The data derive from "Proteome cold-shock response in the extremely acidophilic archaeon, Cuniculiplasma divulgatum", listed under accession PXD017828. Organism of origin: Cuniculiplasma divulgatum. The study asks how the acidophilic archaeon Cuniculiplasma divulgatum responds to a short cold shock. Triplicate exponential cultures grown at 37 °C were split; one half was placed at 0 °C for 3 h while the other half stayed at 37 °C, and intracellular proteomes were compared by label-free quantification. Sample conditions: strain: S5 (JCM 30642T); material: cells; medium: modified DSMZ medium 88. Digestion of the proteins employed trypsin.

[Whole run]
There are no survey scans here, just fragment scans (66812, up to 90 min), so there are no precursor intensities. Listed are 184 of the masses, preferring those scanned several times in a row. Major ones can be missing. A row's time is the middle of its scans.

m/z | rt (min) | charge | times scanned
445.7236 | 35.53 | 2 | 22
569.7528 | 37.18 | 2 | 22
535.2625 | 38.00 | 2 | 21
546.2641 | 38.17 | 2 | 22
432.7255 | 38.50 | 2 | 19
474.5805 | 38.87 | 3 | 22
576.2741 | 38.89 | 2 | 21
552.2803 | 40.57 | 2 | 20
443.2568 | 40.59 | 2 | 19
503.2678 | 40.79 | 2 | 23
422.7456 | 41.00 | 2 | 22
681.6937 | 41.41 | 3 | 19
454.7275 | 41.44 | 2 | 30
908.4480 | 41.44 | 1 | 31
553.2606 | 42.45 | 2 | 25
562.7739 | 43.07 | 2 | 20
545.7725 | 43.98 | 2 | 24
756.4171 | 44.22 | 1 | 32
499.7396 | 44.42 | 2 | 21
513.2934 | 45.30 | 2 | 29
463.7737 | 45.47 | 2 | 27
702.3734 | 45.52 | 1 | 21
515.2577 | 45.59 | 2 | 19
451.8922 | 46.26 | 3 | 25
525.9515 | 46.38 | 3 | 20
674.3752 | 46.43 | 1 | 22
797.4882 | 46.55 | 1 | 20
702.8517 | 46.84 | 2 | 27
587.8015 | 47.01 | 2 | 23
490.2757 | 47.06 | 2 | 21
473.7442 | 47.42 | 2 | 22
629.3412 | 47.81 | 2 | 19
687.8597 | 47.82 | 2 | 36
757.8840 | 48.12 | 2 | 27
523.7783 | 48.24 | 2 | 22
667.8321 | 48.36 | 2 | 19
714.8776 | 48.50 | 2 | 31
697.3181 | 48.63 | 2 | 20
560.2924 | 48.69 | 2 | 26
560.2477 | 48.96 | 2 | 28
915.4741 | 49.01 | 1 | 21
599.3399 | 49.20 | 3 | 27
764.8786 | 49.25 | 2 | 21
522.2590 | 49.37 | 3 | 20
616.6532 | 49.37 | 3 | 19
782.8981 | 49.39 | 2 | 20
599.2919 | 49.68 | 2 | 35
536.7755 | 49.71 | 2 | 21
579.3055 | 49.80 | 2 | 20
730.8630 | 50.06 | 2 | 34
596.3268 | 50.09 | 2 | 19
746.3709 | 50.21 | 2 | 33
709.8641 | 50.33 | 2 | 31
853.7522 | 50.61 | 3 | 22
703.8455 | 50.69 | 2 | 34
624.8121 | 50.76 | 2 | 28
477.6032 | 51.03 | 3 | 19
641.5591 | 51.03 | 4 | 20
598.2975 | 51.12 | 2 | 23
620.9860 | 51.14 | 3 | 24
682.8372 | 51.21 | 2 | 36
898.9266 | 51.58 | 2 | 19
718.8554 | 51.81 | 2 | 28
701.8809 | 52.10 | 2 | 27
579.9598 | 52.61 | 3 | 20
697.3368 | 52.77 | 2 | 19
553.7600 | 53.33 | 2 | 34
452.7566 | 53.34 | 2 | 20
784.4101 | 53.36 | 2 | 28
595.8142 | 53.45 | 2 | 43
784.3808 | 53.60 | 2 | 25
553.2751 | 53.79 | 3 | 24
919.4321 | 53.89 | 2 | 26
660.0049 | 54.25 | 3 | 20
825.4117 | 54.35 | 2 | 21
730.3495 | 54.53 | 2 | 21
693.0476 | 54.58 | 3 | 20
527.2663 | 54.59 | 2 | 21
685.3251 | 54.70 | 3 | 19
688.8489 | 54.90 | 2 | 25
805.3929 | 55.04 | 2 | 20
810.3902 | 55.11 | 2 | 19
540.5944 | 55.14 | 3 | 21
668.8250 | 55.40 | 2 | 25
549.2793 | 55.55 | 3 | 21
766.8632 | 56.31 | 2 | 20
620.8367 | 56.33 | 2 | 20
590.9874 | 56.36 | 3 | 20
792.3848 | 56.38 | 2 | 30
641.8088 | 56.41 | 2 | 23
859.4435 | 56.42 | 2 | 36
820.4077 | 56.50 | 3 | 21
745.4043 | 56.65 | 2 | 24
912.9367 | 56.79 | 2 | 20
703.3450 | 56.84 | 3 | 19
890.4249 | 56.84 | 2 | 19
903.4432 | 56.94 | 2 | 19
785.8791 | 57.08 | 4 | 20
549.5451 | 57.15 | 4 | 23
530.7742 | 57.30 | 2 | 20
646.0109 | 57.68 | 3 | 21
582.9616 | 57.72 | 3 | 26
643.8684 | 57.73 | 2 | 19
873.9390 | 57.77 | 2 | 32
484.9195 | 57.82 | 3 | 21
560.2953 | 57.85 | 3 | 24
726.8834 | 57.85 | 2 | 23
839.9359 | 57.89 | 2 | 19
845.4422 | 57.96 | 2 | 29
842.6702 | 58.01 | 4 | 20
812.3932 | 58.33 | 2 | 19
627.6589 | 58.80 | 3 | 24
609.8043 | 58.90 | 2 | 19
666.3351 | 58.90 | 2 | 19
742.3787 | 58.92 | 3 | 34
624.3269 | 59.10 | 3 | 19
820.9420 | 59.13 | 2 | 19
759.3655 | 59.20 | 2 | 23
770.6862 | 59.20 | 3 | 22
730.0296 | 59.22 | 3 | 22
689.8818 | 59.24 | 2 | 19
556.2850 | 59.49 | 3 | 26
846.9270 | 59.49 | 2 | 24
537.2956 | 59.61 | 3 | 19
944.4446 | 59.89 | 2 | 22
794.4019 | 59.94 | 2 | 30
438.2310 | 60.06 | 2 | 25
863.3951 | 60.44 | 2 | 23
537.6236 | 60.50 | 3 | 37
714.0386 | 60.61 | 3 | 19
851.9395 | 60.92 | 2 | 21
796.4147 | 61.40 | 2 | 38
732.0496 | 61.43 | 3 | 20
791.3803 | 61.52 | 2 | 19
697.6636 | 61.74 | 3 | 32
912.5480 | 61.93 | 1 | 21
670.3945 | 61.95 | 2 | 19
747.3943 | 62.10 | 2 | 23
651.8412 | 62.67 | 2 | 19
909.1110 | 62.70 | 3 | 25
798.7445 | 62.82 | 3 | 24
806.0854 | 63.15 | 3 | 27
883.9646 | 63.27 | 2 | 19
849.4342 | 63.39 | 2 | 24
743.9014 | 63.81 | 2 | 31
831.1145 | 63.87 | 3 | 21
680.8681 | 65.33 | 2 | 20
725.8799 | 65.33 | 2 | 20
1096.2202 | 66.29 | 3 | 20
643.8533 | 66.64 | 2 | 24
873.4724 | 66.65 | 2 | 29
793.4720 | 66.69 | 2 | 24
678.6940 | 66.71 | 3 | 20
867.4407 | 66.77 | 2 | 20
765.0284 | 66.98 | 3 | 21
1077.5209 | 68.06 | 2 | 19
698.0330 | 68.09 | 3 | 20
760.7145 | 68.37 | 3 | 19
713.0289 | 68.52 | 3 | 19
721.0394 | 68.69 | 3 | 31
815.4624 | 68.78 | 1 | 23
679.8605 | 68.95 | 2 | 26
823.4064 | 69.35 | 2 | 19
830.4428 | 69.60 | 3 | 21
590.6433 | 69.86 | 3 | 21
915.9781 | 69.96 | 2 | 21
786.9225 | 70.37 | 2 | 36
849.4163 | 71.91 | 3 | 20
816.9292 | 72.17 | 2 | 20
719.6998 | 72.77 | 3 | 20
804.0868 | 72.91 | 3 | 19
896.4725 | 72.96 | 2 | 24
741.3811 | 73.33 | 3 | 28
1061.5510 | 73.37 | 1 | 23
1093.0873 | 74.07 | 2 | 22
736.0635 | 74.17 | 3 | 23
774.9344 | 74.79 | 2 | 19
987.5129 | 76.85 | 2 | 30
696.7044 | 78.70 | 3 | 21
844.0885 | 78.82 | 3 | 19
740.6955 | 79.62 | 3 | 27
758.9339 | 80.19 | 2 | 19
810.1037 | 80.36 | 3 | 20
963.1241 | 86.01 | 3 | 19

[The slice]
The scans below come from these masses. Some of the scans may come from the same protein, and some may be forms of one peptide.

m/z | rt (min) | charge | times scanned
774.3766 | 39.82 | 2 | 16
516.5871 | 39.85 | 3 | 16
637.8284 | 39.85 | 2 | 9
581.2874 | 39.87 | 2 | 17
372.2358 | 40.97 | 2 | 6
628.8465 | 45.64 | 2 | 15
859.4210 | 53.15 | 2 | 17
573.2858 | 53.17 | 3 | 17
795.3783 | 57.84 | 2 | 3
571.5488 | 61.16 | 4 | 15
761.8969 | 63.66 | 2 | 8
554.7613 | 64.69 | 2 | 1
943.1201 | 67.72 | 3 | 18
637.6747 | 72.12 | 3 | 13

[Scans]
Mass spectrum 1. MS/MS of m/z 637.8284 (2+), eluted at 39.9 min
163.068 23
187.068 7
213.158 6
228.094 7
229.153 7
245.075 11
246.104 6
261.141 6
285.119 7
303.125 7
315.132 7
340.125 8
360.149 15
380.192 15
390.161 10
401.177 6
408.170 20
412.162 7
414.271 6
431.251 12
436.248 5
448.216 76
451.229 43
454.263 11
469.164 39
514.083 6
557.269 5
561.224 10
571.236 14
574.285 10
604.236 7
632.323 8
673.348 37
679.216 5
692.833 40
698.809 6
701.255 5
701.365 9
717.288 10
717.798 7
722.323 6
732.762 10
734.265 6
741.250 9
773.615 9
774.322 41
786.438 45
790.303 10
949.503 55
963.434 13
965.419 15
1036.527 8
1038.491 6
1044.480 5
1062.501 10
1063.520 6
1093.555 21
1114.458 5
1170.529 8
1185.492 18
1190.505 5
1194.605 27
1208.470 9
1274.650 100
Potential peptides: unknown

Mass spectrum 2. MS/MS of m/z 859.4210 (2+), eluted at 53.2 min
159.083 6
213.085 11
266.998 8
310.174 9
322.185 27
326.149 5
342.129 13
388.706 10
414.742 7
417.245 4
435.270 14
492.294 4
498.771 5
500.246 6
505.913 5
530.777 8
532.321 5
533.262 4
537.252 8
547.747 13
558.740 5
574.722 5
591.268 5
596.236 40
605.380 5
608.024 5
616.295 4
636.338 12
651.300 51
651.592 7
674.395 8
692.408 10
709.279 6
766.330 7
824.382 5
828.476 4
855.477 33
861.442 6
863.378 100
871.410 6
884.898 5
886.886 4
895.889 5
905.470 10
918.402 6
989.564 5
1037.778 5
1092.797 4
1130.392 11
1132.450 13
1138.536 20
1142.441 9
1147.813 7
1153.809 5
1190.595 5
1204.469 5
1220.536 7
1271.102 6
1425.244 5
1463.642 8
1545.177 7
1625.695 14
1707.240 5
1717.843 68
Potential peptides:
#1 IAHLISGYPDPEDYK - almost certain, 99%
Peak annotations: {"y(7)": 863.38, "precursor": 1717.84, "y(5)": 651.30, "b(8)": 855.48, "b(3)": 322.19, "b(4)": 435.27, "internal DPE": 342.13, "b(7)": 692.41, "y(2)": 310.17, "b(7)-H2O": 674.40, "y(6)": 766.33}

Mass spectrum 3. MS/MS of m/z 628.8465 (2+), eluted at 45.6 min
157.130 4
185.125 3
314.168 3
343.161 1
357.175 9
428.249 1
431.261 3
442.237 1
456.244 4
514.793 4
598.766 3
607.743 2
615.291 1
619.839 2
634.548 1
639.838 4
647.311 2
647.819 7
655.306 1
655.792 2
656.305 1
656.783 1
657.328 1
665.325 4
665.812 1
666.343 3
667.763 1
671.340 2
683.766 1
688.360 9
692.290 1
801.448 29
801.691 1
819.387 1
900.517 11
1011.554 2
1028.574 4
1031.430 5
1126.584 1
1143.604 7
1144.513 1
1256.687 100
Potential peptides:
#1 IDQVLQENGIK - almost certain, 99%
Peak annotations: {"precursor": 1256.69, "y(7)": 801.45, "y(8)": 900.52, "y(6)": 688.36, "b(3)": 357.18, "y(10)": 1143.60, "b(4)": 456.24, "y(9)": 1028.57, "y(9)++": 514.79, "y(4)": 431.26, "precursor-H2O++": 619.84, "y(6)-NH3": 671.34, "y(9)-NH3": 1011.55, "internal DQV": 343.16, "a(4)": 428.25, "y(10)-NH3": 1126.58}

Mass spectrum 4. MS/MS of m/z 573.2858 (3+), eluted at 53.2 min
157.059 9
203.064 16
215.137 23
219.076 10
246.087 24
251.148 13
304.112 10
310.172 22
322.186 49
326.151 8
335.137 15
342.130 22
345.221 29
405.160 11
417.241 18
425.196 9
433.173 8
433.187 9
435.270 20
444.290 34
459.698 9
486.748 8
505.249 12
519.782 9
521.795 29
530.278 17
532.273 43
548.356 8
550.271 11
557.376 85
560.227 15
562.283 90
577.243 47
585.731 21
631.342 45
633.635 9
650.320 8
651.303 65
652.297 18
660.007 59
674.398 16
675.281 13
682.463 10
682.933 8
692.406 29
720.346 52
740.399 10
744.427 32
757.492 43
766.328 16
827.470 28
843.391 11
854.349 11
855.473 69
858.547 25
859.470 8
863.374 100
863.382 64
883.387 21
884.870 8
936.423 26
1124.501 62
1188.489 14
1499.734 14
The same neutral mass as scan 2, in a different charge state and at about the same time. The peaks in common include scan 2's b(3), b(4), b(7), b(8), y(2), y(5), y(6) and y(7).
Potential peptides:
#1 IAHLISGYPDPEDYK - almost certain, 99%
Peak annotations: {"b(8)": 855.47, "y(5)": 651.30, "y(7)": 863.38, "b(3)": 322.19, "y(10)-NH3++": 577.24, "b(7)": 692.41, "a(8)": 827.47, "y(2)": 310.17, "internal DPE": 342.13, "b(4)": 435.27, "b(7)-H2O": 674.40, "y(6)": 766.33, "y(3)": 425.20, "b(5)": 548.36, "internal GYPD": 433.17, "y(5)++": 326.15}

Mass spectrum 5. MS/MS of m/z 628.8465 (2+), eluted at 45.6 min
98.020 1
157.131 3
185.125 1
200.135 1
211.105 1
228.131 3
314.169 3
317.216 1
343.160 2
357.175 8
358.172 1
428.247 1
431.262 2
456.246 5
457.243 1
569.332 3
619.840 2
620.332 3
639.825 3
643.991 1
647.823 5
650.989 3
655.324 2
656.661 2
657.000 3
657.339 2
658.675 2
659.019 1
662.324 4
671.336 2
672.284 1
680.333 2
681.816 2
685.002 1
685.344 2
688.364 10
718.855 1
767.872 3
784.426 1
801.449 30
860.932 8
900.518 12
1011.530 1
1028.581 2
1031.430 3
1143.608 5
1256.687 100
The same precursor as scan 3 and at about the same time. The peaks in common include scan 3's b(3), b(4), y(4), y(6), y(7), y(8), y(9) and y(10).
Potential peptides:
#1 IDQVLQENGIK - almost certain, 99%
Peak annotations: {"precursor": 1256.69, "y(7)": 801.45, "y(8)": 900.52, "y(6)": 688.36, "b(3)": 357.18, "b(4)": 456.25, "y(10)": 1143.61, "precursor-NH3++": 620.33, "b(5)": 569.33, "y(9)": 1028.58, "y(4)": 431.26, "y(6)-NH3": 671.34, "internal DQV": 343.16, "precursor-H2O++": 619.84, "y(3)": 317.22, "b(2)-H2O": 211.11, "y(7)-NH3": 784.43}

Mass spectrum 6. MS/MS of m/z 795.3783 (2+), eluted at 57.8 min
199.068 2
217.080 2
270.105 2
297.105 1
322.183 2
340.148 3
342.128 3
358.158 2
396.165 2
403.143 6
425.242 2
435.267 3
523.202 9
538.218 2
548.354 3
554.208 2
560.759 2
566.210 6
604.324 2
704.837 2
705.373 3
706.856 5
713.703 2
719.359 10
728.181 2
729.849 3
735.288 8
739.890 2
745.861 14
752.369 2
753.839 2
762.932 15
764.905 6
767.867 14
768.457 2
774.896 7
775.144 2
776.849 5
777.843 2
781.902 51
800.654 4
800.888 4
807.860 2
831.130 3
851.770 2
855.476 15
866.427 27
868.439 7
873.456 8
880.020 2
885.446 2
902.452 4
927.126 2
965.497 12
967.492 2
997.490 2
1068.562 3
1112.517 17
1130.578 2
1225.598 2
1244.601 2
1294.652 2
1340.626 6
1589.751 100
Against scan 2, the neutral mass is about 128.09 Da lighter. The peaks in common include that scan's b(3), b(4) and b(8). Shifted by that mass: that scan's y(5) to 523.20 (y(4) here), y(7) to 735.29 (y(6) here).
Potential peptides:
#1 IAHLISGYPDPEDY - highly likely, 85%
Peak annotations: {"precursor": 1589.75, "b(8)": 855.48, "y(4)": 523.20, "y(6)": 735.29, "b(4)": 435.27, "b(5)": 548.35, "b(13)++": 704.84, "b(3)": 322.18, "y(2)": 297.11}

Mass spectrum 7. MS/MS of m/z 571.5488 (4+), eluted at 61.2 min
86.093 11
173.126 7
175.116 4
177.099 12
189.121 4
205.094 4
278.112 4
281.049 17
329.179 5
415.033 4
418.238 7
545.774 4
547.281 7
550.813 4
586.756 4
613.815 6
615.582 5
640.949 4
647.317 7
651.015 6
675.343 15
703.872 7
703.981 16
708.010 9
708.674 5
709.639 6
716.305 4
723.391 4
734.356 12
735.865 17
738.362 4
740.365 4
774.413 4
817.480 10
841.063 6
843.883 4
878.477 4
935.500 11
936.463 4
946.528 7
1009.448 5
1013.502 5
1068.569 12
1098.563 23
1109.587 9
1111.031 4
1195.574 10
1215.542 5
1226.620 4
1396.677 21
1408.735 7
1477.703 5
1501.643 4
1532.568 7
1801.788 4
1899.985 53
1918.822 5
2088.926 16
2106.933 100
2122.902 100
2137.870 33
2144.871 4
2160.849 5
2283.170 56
Potential peptides: unassigned

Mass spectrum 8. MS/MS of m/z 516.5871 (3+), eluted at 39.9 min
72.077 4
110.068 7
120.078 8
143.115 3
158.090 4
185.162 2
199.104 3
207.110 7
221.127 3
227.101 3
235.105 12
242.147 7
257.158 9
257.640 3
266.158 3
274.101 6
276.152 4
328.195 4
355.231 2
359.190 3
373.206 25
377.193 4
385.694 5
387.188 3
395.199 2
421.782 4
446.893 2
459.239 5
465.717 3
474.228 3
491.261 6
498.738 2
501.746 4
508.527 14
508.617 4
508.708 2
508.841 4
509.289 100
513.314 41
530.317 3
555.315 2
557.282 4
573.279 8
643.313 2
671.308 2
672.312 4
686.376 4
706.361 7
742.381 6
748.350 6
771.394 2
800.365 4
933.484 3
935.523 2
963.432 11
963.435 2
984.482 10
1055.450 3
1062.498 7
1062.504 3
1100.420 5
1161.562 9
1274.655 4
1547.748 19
Potential peptides:
#1 SGEIVVYQDGTHSR - highly likely, 90%
Peak annotations: {"precursor": 1547.75, "y(8)": 963.43, "y(10)": 1161.56, "y(9)": 1062.50, "b(3)": 274.10, "y(6)": 672.31, "y(1)-NH3": 158.09, "y(5)": 557.28, "y(11)": 1274.66, "y(7)": 800.37, "a(4)": 359.19, "b(4)": 387.19}

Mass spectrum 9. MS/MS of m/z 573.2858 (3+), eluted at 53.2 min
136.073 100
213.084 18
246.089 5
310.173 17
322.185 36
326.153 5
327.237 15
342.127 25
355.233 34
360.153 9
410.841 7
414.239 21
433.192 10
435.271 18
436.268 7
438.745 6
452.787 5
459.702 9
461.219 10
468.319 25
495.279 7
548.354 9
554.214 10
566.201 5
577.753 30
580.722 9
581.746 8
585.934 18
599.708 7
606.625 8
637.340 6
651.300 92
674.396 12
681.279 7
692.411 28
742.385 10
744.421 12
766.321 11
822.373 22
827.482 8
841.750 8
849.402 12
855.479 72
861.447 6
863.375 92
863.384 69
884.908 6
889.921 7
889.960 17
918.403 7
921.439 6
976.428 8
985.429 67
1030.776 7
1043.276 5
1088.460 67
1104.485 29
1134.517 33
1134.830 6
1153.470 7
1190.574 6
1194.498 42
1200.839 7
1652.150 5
The same precursor as scan 4 and at about the same time. Shared peaks include that scan's b(5), b(7), b(8), y(2), y(5), y(5)++, y(6) and y(7).
Potential peptides:
#1 IAHLISGYPDPEDYK - almost certain, 99%
Peak annotations: {"imm(Y)": 136.07, "y(7)": 863.38, "y(5)": 651.30, "b(8)": 855.48, "b(3)": 322.19, "b(7)": 692.41, "internal DPE": 342.13, "b(4)": 435.27, "y(2)": 310.17, "b(7)-H2O": 674.40, "y(6)": 766.32, "b(5)": 548.35, "a(8)": 827.48, "y(10)-NH3": 1153.47, "y(5)++": 326.15}

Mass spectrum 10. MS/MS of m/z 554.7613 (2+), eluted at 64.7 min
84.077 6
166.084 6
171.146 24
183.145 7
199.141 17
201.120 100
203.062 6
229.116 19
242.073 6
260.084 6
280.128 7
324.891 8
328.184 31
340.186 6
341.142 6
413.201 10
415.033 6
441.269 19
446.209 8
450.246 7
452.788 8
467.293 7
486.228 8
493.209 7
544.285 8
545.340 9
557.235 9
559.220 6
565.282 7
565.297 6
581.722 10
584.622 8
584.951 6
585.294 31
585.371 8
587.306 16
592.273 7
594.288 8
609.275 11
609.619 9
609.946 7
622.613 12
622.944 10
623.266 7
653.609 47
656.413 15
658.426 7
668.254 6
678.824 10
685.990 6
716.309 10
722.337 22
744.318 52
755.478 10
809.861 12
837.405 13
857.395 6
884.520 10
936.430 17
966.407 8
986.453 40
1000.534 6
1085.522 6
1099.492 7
Potential peptides:
#1 SDSSPIEINF - about even, 55%
Peak annotations: {"b(7)": 716.31, "y(2)": 280.13, "b(2)": 203.06, "y(1)": 166.08}

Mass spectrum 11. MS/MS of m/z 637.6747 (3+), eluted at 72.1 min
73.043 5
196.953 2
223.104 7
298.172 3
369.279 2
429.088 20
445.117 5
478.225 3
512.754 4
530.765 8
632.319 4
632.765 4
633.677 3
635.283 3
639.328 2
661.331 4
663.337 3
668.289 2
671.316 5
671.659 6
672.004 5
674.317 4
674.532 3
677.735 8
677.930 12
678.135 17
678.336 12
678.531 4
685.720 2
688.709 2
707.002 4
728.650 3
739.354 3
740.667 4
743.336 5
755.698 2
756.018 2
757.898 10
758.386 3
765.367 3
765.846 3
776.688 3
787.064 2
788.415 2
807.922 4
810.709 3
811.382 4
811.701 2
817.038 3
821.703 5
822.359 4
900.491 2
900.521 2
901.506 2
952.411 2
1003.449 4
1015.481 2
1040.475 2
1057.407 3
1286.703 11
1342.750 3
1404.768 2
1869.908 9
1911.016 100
Potential peptides:
#1 SPLVGANLC(cam)VLLENHFK - highly likely, 90%
Peak annotations: {"precursor": 1911.02, "y(13)++": 757.90, "y(5)": 674.32, "b(3)": 298.17, "y(7)": 900.49}

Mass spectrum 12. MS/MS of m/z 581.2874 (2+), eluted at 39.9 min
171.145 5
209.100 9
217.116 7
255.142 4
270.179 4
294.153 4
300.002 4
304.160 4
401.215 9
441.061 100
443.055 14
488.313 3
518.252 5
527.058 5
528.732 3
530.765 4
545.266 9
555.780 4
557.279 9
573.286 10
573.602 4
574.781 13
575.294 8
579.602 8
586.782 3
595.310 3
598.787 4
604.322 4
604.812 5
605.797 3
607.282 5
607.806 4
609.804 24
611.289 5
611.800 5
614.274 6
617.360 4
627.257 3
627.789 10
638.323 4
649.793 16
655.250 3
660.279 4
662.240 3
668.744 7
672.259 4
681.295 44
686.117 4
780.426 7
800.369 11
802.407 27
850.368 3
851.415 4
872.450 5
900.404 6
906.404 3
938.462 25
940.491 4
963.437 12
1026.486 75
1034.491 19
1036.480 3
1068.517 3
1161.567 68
Potential peptides:
#1 VVYQDGTHSR - about even, 45%
Peak annotations: {"precursor": 1161.57, "y(8)": 963.44, "y(7)": 800.37, "y(5)": 557.28, "b(8)": 900.40}

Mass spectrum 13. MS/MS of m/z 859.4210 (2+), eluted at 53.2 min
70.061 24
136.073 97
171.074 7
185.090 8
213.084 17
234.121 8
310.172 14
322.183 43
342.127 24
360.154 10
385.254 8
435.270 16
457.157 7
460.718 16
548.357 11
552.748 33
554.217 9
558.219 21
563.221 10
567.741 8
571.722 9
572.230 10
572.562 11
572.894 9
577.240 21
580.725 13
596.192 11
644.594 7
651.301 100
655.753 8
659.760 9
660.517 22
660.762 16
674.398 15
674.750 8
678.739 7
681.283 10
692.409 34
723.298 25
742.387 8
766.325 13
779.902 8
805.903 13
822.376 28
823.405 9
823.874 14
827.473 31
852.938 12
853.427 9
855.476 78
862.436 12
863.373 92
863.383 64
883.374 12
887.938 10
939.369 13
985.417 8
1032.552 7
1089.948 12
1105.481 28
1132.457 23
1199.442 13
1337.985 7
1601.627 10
Same precursor as scan 2 and at about the same time. Recurring here: scan 2's b(3), b(4), b(7), b(8), y(2), y(5), y(6) and y(7).
Potential peptides:
#1 IAHLISGYPDPEDYK - almost certain, 99%
Peak annotations: {"y(5)": 651.30, "y(7)": 863.37, "b(8)": 855.48, "b(3)": 322.18, "b(7)": 692.41, "a(8)": 827.47, "internal DPE": 342.13, "y(10)-NH3++": 577.24, "b(4)": 435.27, "b(7)-H2O": 674.40, "y(2)": 310.17, "y(6)": 766.33, "b(5)": 548.36, "internal DPED": 457.16}

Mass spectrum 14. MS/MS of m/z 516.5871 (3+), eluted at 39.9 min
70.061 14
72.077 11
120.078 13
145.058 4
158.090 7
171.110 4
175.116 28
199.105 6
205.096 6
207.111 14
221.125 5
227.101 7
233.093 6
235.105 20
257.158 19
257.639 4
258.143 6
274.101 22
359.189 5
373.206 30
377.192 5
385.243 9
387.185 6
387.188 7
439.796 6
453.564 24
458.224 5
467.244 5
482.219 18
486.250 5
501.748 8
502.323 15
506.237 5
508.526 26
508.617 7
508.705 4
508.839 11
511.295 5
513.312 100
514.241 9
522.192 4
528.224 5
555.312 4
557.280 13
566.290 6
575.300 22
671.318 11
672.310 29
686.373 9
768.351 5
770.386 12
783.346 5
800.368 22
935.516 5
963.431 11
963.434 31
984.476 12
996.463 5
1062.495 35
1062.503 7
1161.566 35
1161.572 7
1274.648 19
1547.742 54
The same precursor as scan 8 and at about the same time. Recurring here: scan 8's b(4), y(5), y(6), y(7), y(8), y(9), y(10) and y(11).
Potential peptides:
#1 SGEIVVYQDGTHSR - almost certain, 99%
Peak annotations: {"precursor": 1547.74, "y(10)": 1161.57, "y(9)": 1062.50, "y(6)": 672.31, "y(1)": 175.12, "b(3)": 274.10, "y(7)": 800.37, "y(11)": 1274.65, "y(8)++": 482.22, "y(5)": 557.28, "y(8)": 963.43, "y(1)-NH3": 158.09, "b(4)": 387.19, "b(5)": 486.25, "y(7)-NH3": 783.35, "b(2)": 145.06}

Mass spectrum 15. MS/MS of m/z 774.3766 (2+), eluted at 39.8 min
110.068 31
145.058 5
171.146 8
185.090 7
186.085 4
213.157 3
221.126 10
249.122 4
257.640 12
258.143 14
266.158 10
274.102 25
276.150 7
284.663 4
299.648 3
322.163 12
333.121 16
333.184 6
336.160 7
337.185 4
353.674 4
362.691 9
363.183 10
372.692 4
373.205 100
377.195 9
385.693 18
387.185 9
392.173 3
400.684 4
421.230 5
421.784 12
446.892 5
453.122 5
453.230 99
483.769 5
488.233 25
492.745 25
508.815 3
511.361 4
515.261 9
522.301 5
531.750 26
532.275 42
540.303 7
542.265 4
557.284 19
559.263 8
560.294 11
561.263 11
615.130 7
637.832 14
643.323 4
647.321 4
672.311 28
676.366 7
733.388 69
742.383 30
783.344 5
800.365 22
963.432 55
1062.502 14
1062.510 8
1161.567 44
The same neutral mass as scan 8, in a different charge state and at about the same time. The peaks in common include that scan's b(3), b(4), y(5), y(6), y(7), y(8), y(9) and y(10).
Potential peptides:
#1 SGEIVVYQDGTHSR - almost certain, 99%
Peak annotations: {"y(8)": 963.43, "y(10)": 1161.57, "y(6)": 672.31, "y(9)++": 531.75, "b(3)": 274.10, "y(7)": 800.37, "y(5)": 557.28, "y(11)++": 637.83, "y(9)": 1062.50, "b(4)": 387.19, "y(7)-NH3": 783.34, "b(2)": 145.06, "y(7)++": 400.68, "y(7)-NH3++": 392.17}

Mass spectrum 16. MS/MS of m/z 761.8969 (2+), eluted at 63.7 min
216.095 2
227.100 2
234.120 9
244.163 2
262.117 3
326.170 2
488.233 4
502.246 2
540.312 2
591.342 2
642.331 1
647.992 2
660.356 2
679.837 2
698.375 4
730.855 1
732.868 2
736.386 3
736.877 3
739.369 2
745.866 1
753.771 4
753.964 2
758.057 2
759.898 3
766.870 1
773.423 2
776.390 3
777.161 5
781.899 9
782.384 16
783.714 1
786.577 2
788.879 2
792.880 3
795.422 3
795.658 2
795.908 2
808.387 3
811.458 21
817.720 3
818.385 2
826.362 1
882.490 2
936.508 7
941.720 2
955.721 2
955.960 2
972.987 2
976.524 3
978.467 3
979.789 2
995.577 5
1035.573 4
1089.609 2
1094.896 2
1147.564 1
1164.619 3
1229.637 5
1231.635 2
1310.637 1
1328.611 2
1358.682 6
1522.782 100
Potential peptides:
#1 NFPEVYISSIEPK - highly likely, 90%
Peak annotations: {"precursor": 1522.78, "a(2)": 234.12, "y(8)": 936.51, "b(12)-H2O": 1358.68, "y(9)": 1035.57, "y(10)": 1164.62, "b(2)": 262.12, "y(6)": 660.36, "y(2)": 244.16}

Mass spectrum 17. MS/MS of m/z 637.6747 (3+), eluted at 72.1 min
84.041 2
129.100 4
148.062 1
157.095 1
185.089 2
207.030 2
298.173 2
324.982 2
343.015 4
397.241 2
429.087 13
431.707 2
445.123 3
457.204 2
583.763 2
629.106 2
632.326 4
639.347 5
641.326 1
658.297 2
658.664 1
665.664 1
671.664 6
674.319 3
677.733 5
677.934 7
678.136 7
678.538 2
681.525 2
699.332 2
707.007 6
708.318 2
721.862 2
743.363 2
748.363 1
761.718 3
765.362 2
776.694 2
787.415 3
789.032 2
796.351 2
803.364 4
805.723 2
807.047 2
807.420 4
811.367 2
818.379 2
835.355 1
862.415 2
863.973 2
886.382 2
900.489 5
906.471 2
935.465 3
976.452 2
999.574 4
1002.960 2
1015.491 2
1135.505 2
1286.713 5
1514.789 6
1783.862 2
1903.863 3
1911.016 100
The same precursor as scan 11 and at about the same time. Shared peaks include scan 11's b(3), y(5) and y(7).
Potential peptides:
#1 SPLVGANLC(cam)VLLENHFK - highly likely, 90%
Peak annotations: {"precursor": 1911.02, "y(13)": 1514.79, "y(7)": 900.49, "b(7)": 639.35, "y(1)-H2O": 129.10, "y(8)": 999.57, "y(14)++": 807.42, "y(5)": 674.32, "y(6)": 787.42, "b(3)": 298.17, "b(2)": 185.09, "y(15)++": 863.97, "b(4)": 397.24, "a(2)": 157.10}

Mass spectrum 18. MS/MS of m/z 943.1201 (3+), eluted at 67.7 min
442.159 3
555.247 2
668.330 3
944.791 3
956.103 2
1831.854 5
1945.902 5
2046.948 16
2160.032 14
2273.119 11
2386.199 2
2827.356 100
Potential peptides:
#1 YDYLLITNPVEGDHTTITGFSEDAR - highly likely, 90%
Peak annotations: {"precursor": 2827.36, "y(19)": 2046.95, "y(20)": 2160.03, "y(21)": 2273.12, "y(17)": 1831.85, "y(18)": 1945.90, "b(5)": 668.33, "b(3)": 442.16, "b(4)": 555.25, "y(22)": 2386.20}

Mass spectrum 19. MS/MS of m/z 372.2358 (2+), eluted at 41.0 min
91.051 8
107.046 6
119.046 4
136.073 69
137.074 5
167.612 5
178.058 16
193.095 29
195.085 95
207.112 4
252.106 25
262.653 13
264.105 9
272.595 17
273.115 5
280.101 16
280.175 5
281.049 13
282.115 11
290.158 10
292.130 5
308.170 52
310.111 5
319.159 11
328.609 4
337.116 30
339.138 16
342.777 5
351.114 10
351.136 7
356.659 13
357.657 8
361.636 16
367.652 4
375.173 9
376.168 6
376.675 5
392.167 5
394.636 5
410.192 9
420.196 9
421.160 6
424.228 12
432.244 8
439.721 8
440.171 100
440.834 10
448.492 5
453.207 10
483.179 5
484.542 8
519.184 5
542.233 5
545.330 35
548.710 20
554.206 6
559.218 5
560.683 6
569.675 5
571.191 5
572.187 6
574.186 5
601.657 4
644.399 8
Potential peptides:
#1 VVILGDK - highly likely, 90%
Peak annotations: {"y(5)": 545.33, "y(3)": 319.16, "y(4)": 432.24, "y(6)": 644.40}

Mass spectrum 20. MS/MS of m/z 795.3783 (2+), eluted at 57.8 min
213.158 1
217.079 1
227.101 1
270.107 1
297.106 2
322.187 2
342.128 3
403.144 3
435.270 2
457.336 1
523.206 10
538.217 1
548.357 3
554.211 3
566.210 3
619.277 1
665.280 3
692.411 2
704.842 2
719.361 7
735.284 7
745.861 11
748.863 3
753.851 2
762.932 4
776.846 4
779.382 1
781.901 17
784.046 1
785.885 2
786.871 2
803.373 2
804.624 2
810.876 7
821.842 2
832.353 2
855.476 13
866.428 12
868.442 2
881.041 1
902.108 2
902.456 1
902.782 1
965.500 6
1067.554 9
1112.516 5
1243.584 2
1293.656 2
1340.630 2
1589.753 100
The same precursor as scan 6 and at about the same time. Recurring here: scan 6's b(3), b(4), b(5), b(8), b(13)++, y(2), y(4) and y(6).
Potential peptides:
#1 IAHLISGYPDPEDY - almost certain, 99%
Peak annotations: {"precursor": 1589.75, "b(8)": 855.48, "y(4)": 523.21, "b(10)": 1067.55, "y(6)": 735.28, "b(5)": 548.36, "b(4)": 435.27, "precursor-NH3++": 786.87, "b(7)": 692.41, "b(12)": 1293.66, "b(3)": 322.19, "y(2)": 297.11, "b(13)++": 704.84}

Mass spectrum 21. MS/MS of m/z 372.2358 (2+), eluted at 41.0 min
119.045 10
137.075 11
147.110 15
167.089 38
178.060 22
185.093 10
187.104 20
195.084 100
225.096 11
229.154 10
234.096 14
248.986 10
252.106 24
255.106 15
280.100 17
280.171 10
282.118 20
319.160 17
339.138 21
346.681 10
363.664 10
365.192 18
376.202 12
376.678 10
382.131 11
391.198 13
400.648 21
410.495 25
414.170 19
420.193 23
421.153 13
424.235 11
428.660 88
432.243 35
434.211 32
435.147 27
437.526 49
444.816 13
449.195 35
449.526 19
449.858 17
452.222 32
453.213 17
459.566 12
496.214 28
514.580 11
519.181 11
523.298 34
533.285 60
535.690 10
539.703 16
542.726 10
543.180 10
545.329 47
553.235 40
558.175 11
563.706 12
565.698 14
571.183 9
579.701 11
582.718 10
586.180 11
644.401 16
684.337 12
The same precursor as scan 19 and at about the same time. The peaks in common include that scan's y(3), y(4), y(5) and y(6).
Potential peptides:
#1 VVILGDK - highly likely, 90%
Peak annotations: {"y(5)": 545.33, "y(4)": 432.24, "y(3)": 319.16, "y(6)": 644.40}

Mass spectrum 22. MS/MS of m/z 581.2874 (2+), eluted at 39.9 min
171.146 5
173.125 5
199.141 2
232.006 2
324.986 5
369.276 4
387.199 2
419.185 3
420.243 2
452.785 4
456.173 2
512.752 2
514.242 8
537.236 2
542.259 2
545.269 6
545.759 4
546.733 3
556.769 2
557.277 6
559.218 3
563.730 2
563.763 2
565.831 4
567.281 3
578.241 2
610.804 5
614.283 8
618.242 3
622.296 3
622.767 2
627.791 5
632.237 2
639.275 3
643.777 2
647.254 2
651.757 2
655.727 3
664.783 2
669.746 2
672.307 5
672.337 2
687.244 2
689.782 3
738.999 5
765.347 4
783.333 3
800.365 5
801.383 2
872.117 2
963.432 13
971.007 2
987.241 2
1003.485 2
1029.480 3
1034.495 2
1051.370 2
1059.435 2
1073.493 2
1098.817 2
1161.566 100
Relative to scan 15, this peptide measures about 386.18 Da lighter. Recurring here: that scan's y(5), y(6), y(7) and y(8).
Potential peptides:
#1 VVYQDGTHSR - more likely than not, 80%
Peak annotations: {"precursor": 1161.57, "y(8)": 963.43, "y(5)": 557.28, "a(2)": 171.15, "y(7)": 800.37, "y(6)": 672.31, "y(7)-NH3": 783.33, "b(2)": 199.14}

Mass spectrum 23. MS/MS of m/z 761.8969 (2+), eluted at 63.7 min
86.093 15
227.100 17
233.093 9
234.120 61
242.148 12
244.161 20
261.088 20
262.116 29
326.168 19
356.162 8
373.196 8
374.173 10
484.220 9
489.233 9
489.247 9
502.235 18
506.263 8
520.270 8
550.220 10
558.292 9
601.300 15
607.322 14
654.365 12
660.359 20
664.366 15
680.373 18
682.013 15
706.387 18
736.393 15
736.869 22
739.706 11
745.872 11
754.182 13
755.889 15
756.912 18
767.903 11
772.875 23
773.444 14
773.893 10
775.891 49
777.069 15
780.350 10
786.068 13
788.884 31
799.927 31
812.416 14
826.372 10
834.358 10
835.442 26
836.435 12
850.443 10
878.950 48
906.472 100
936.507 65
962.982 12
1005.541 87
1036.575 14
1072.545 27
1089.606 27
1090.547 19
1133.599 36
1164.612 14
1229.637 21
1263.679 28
The same precursor as scan 16 and at about the same time. Shared peaks include that scan's b(2), y(2), y(6), y(8) and y(10).
Potential peptides:
#1 NFPEVYISSIEPK - almost certain, 99%
Peak annotations: {"y(8)": 936.51, "a(2)": 234.12, "b(2)": 262.12, "y(2)": 244.16, "y(6)": 660.36, "y(10)": 1164.61, "y(7)": 773.44}

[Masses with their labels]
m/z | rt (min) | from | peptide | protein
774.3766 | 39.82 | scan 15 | SGEIVVYQDGTHSR | Sulfide:quinone oxidoreductase (A0A1N5VJ58)
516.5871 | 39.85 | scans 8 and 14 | SGEIVVYQDGTHSR | Sulfide:quinone oxidoreductase (A0A1N5VJ58)
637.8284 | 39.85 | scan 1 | not assigned | -
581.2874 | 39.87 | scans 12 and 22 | VVYQDGTHSR (uncertain) | Sulfide:quinone oxidoreductase (A0A1N5VJ58), if the peptide is right
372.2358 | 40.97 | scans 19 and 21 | VVILGDK | Sulfide:quinone oxidoreductase (A0A1N5VJ58)
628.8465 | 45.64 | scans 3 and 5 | IDQVLQENGIK | Sulfide:quinone oxidoreductase (A0A1N5VJ58)
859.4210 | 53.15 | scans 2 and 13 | IAHLISGYPDPEDYK | Sulfide:quinone oxidoreductase (A0A1N5VJ58)
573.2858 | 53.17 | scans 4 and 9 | IAHLISGYPDPEDYK | Sulfide:quinone oxidoreductase (A0A1N5VJ58)
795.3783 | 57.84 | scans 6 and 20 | IAHLISGYPDPEDY | Sulfide:quinone oxidoreductase (A0A1N5VJ58)
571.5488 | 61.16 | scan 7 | not assigned | -
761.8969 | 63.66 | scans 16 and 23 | NFPEVYISSIEPK | Sulfide:quinone oxidoreductase (A0A1N5VJ58)
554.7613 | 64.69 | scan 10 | SDSSPIEINF (uncertain) | Sulfide:quinone oxidoreductase (A0A1N5VJ58), if the peptide is right
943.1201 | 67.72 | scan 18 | YDYLLITNPVEGDHTTITGFSEDAR | Sulfide:quinone oxidoreductase (A0A1N5VJ58)
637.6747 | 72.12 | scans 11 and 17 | SPLVGANLC(cam)VLLENHFK | Sulfide:quinone oxidoreductase (A0A1N5VJ58)

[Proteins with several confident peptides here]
- Scans 2, 3, 4, 5, 6, 8, 9, 11, 13, 14, 15, 16, 17, 18, 19, 20, 21 and 23: 8 peptides of Sulfide:quinone oxidoreductase (CPM_1392, A0A1N5VJ58). These scans cover residues 7-13, 101-125, 145-175, 204-214, 280-292 and 312-326 of its 381 residues. Scans 10, 12 and 22 may belong here too.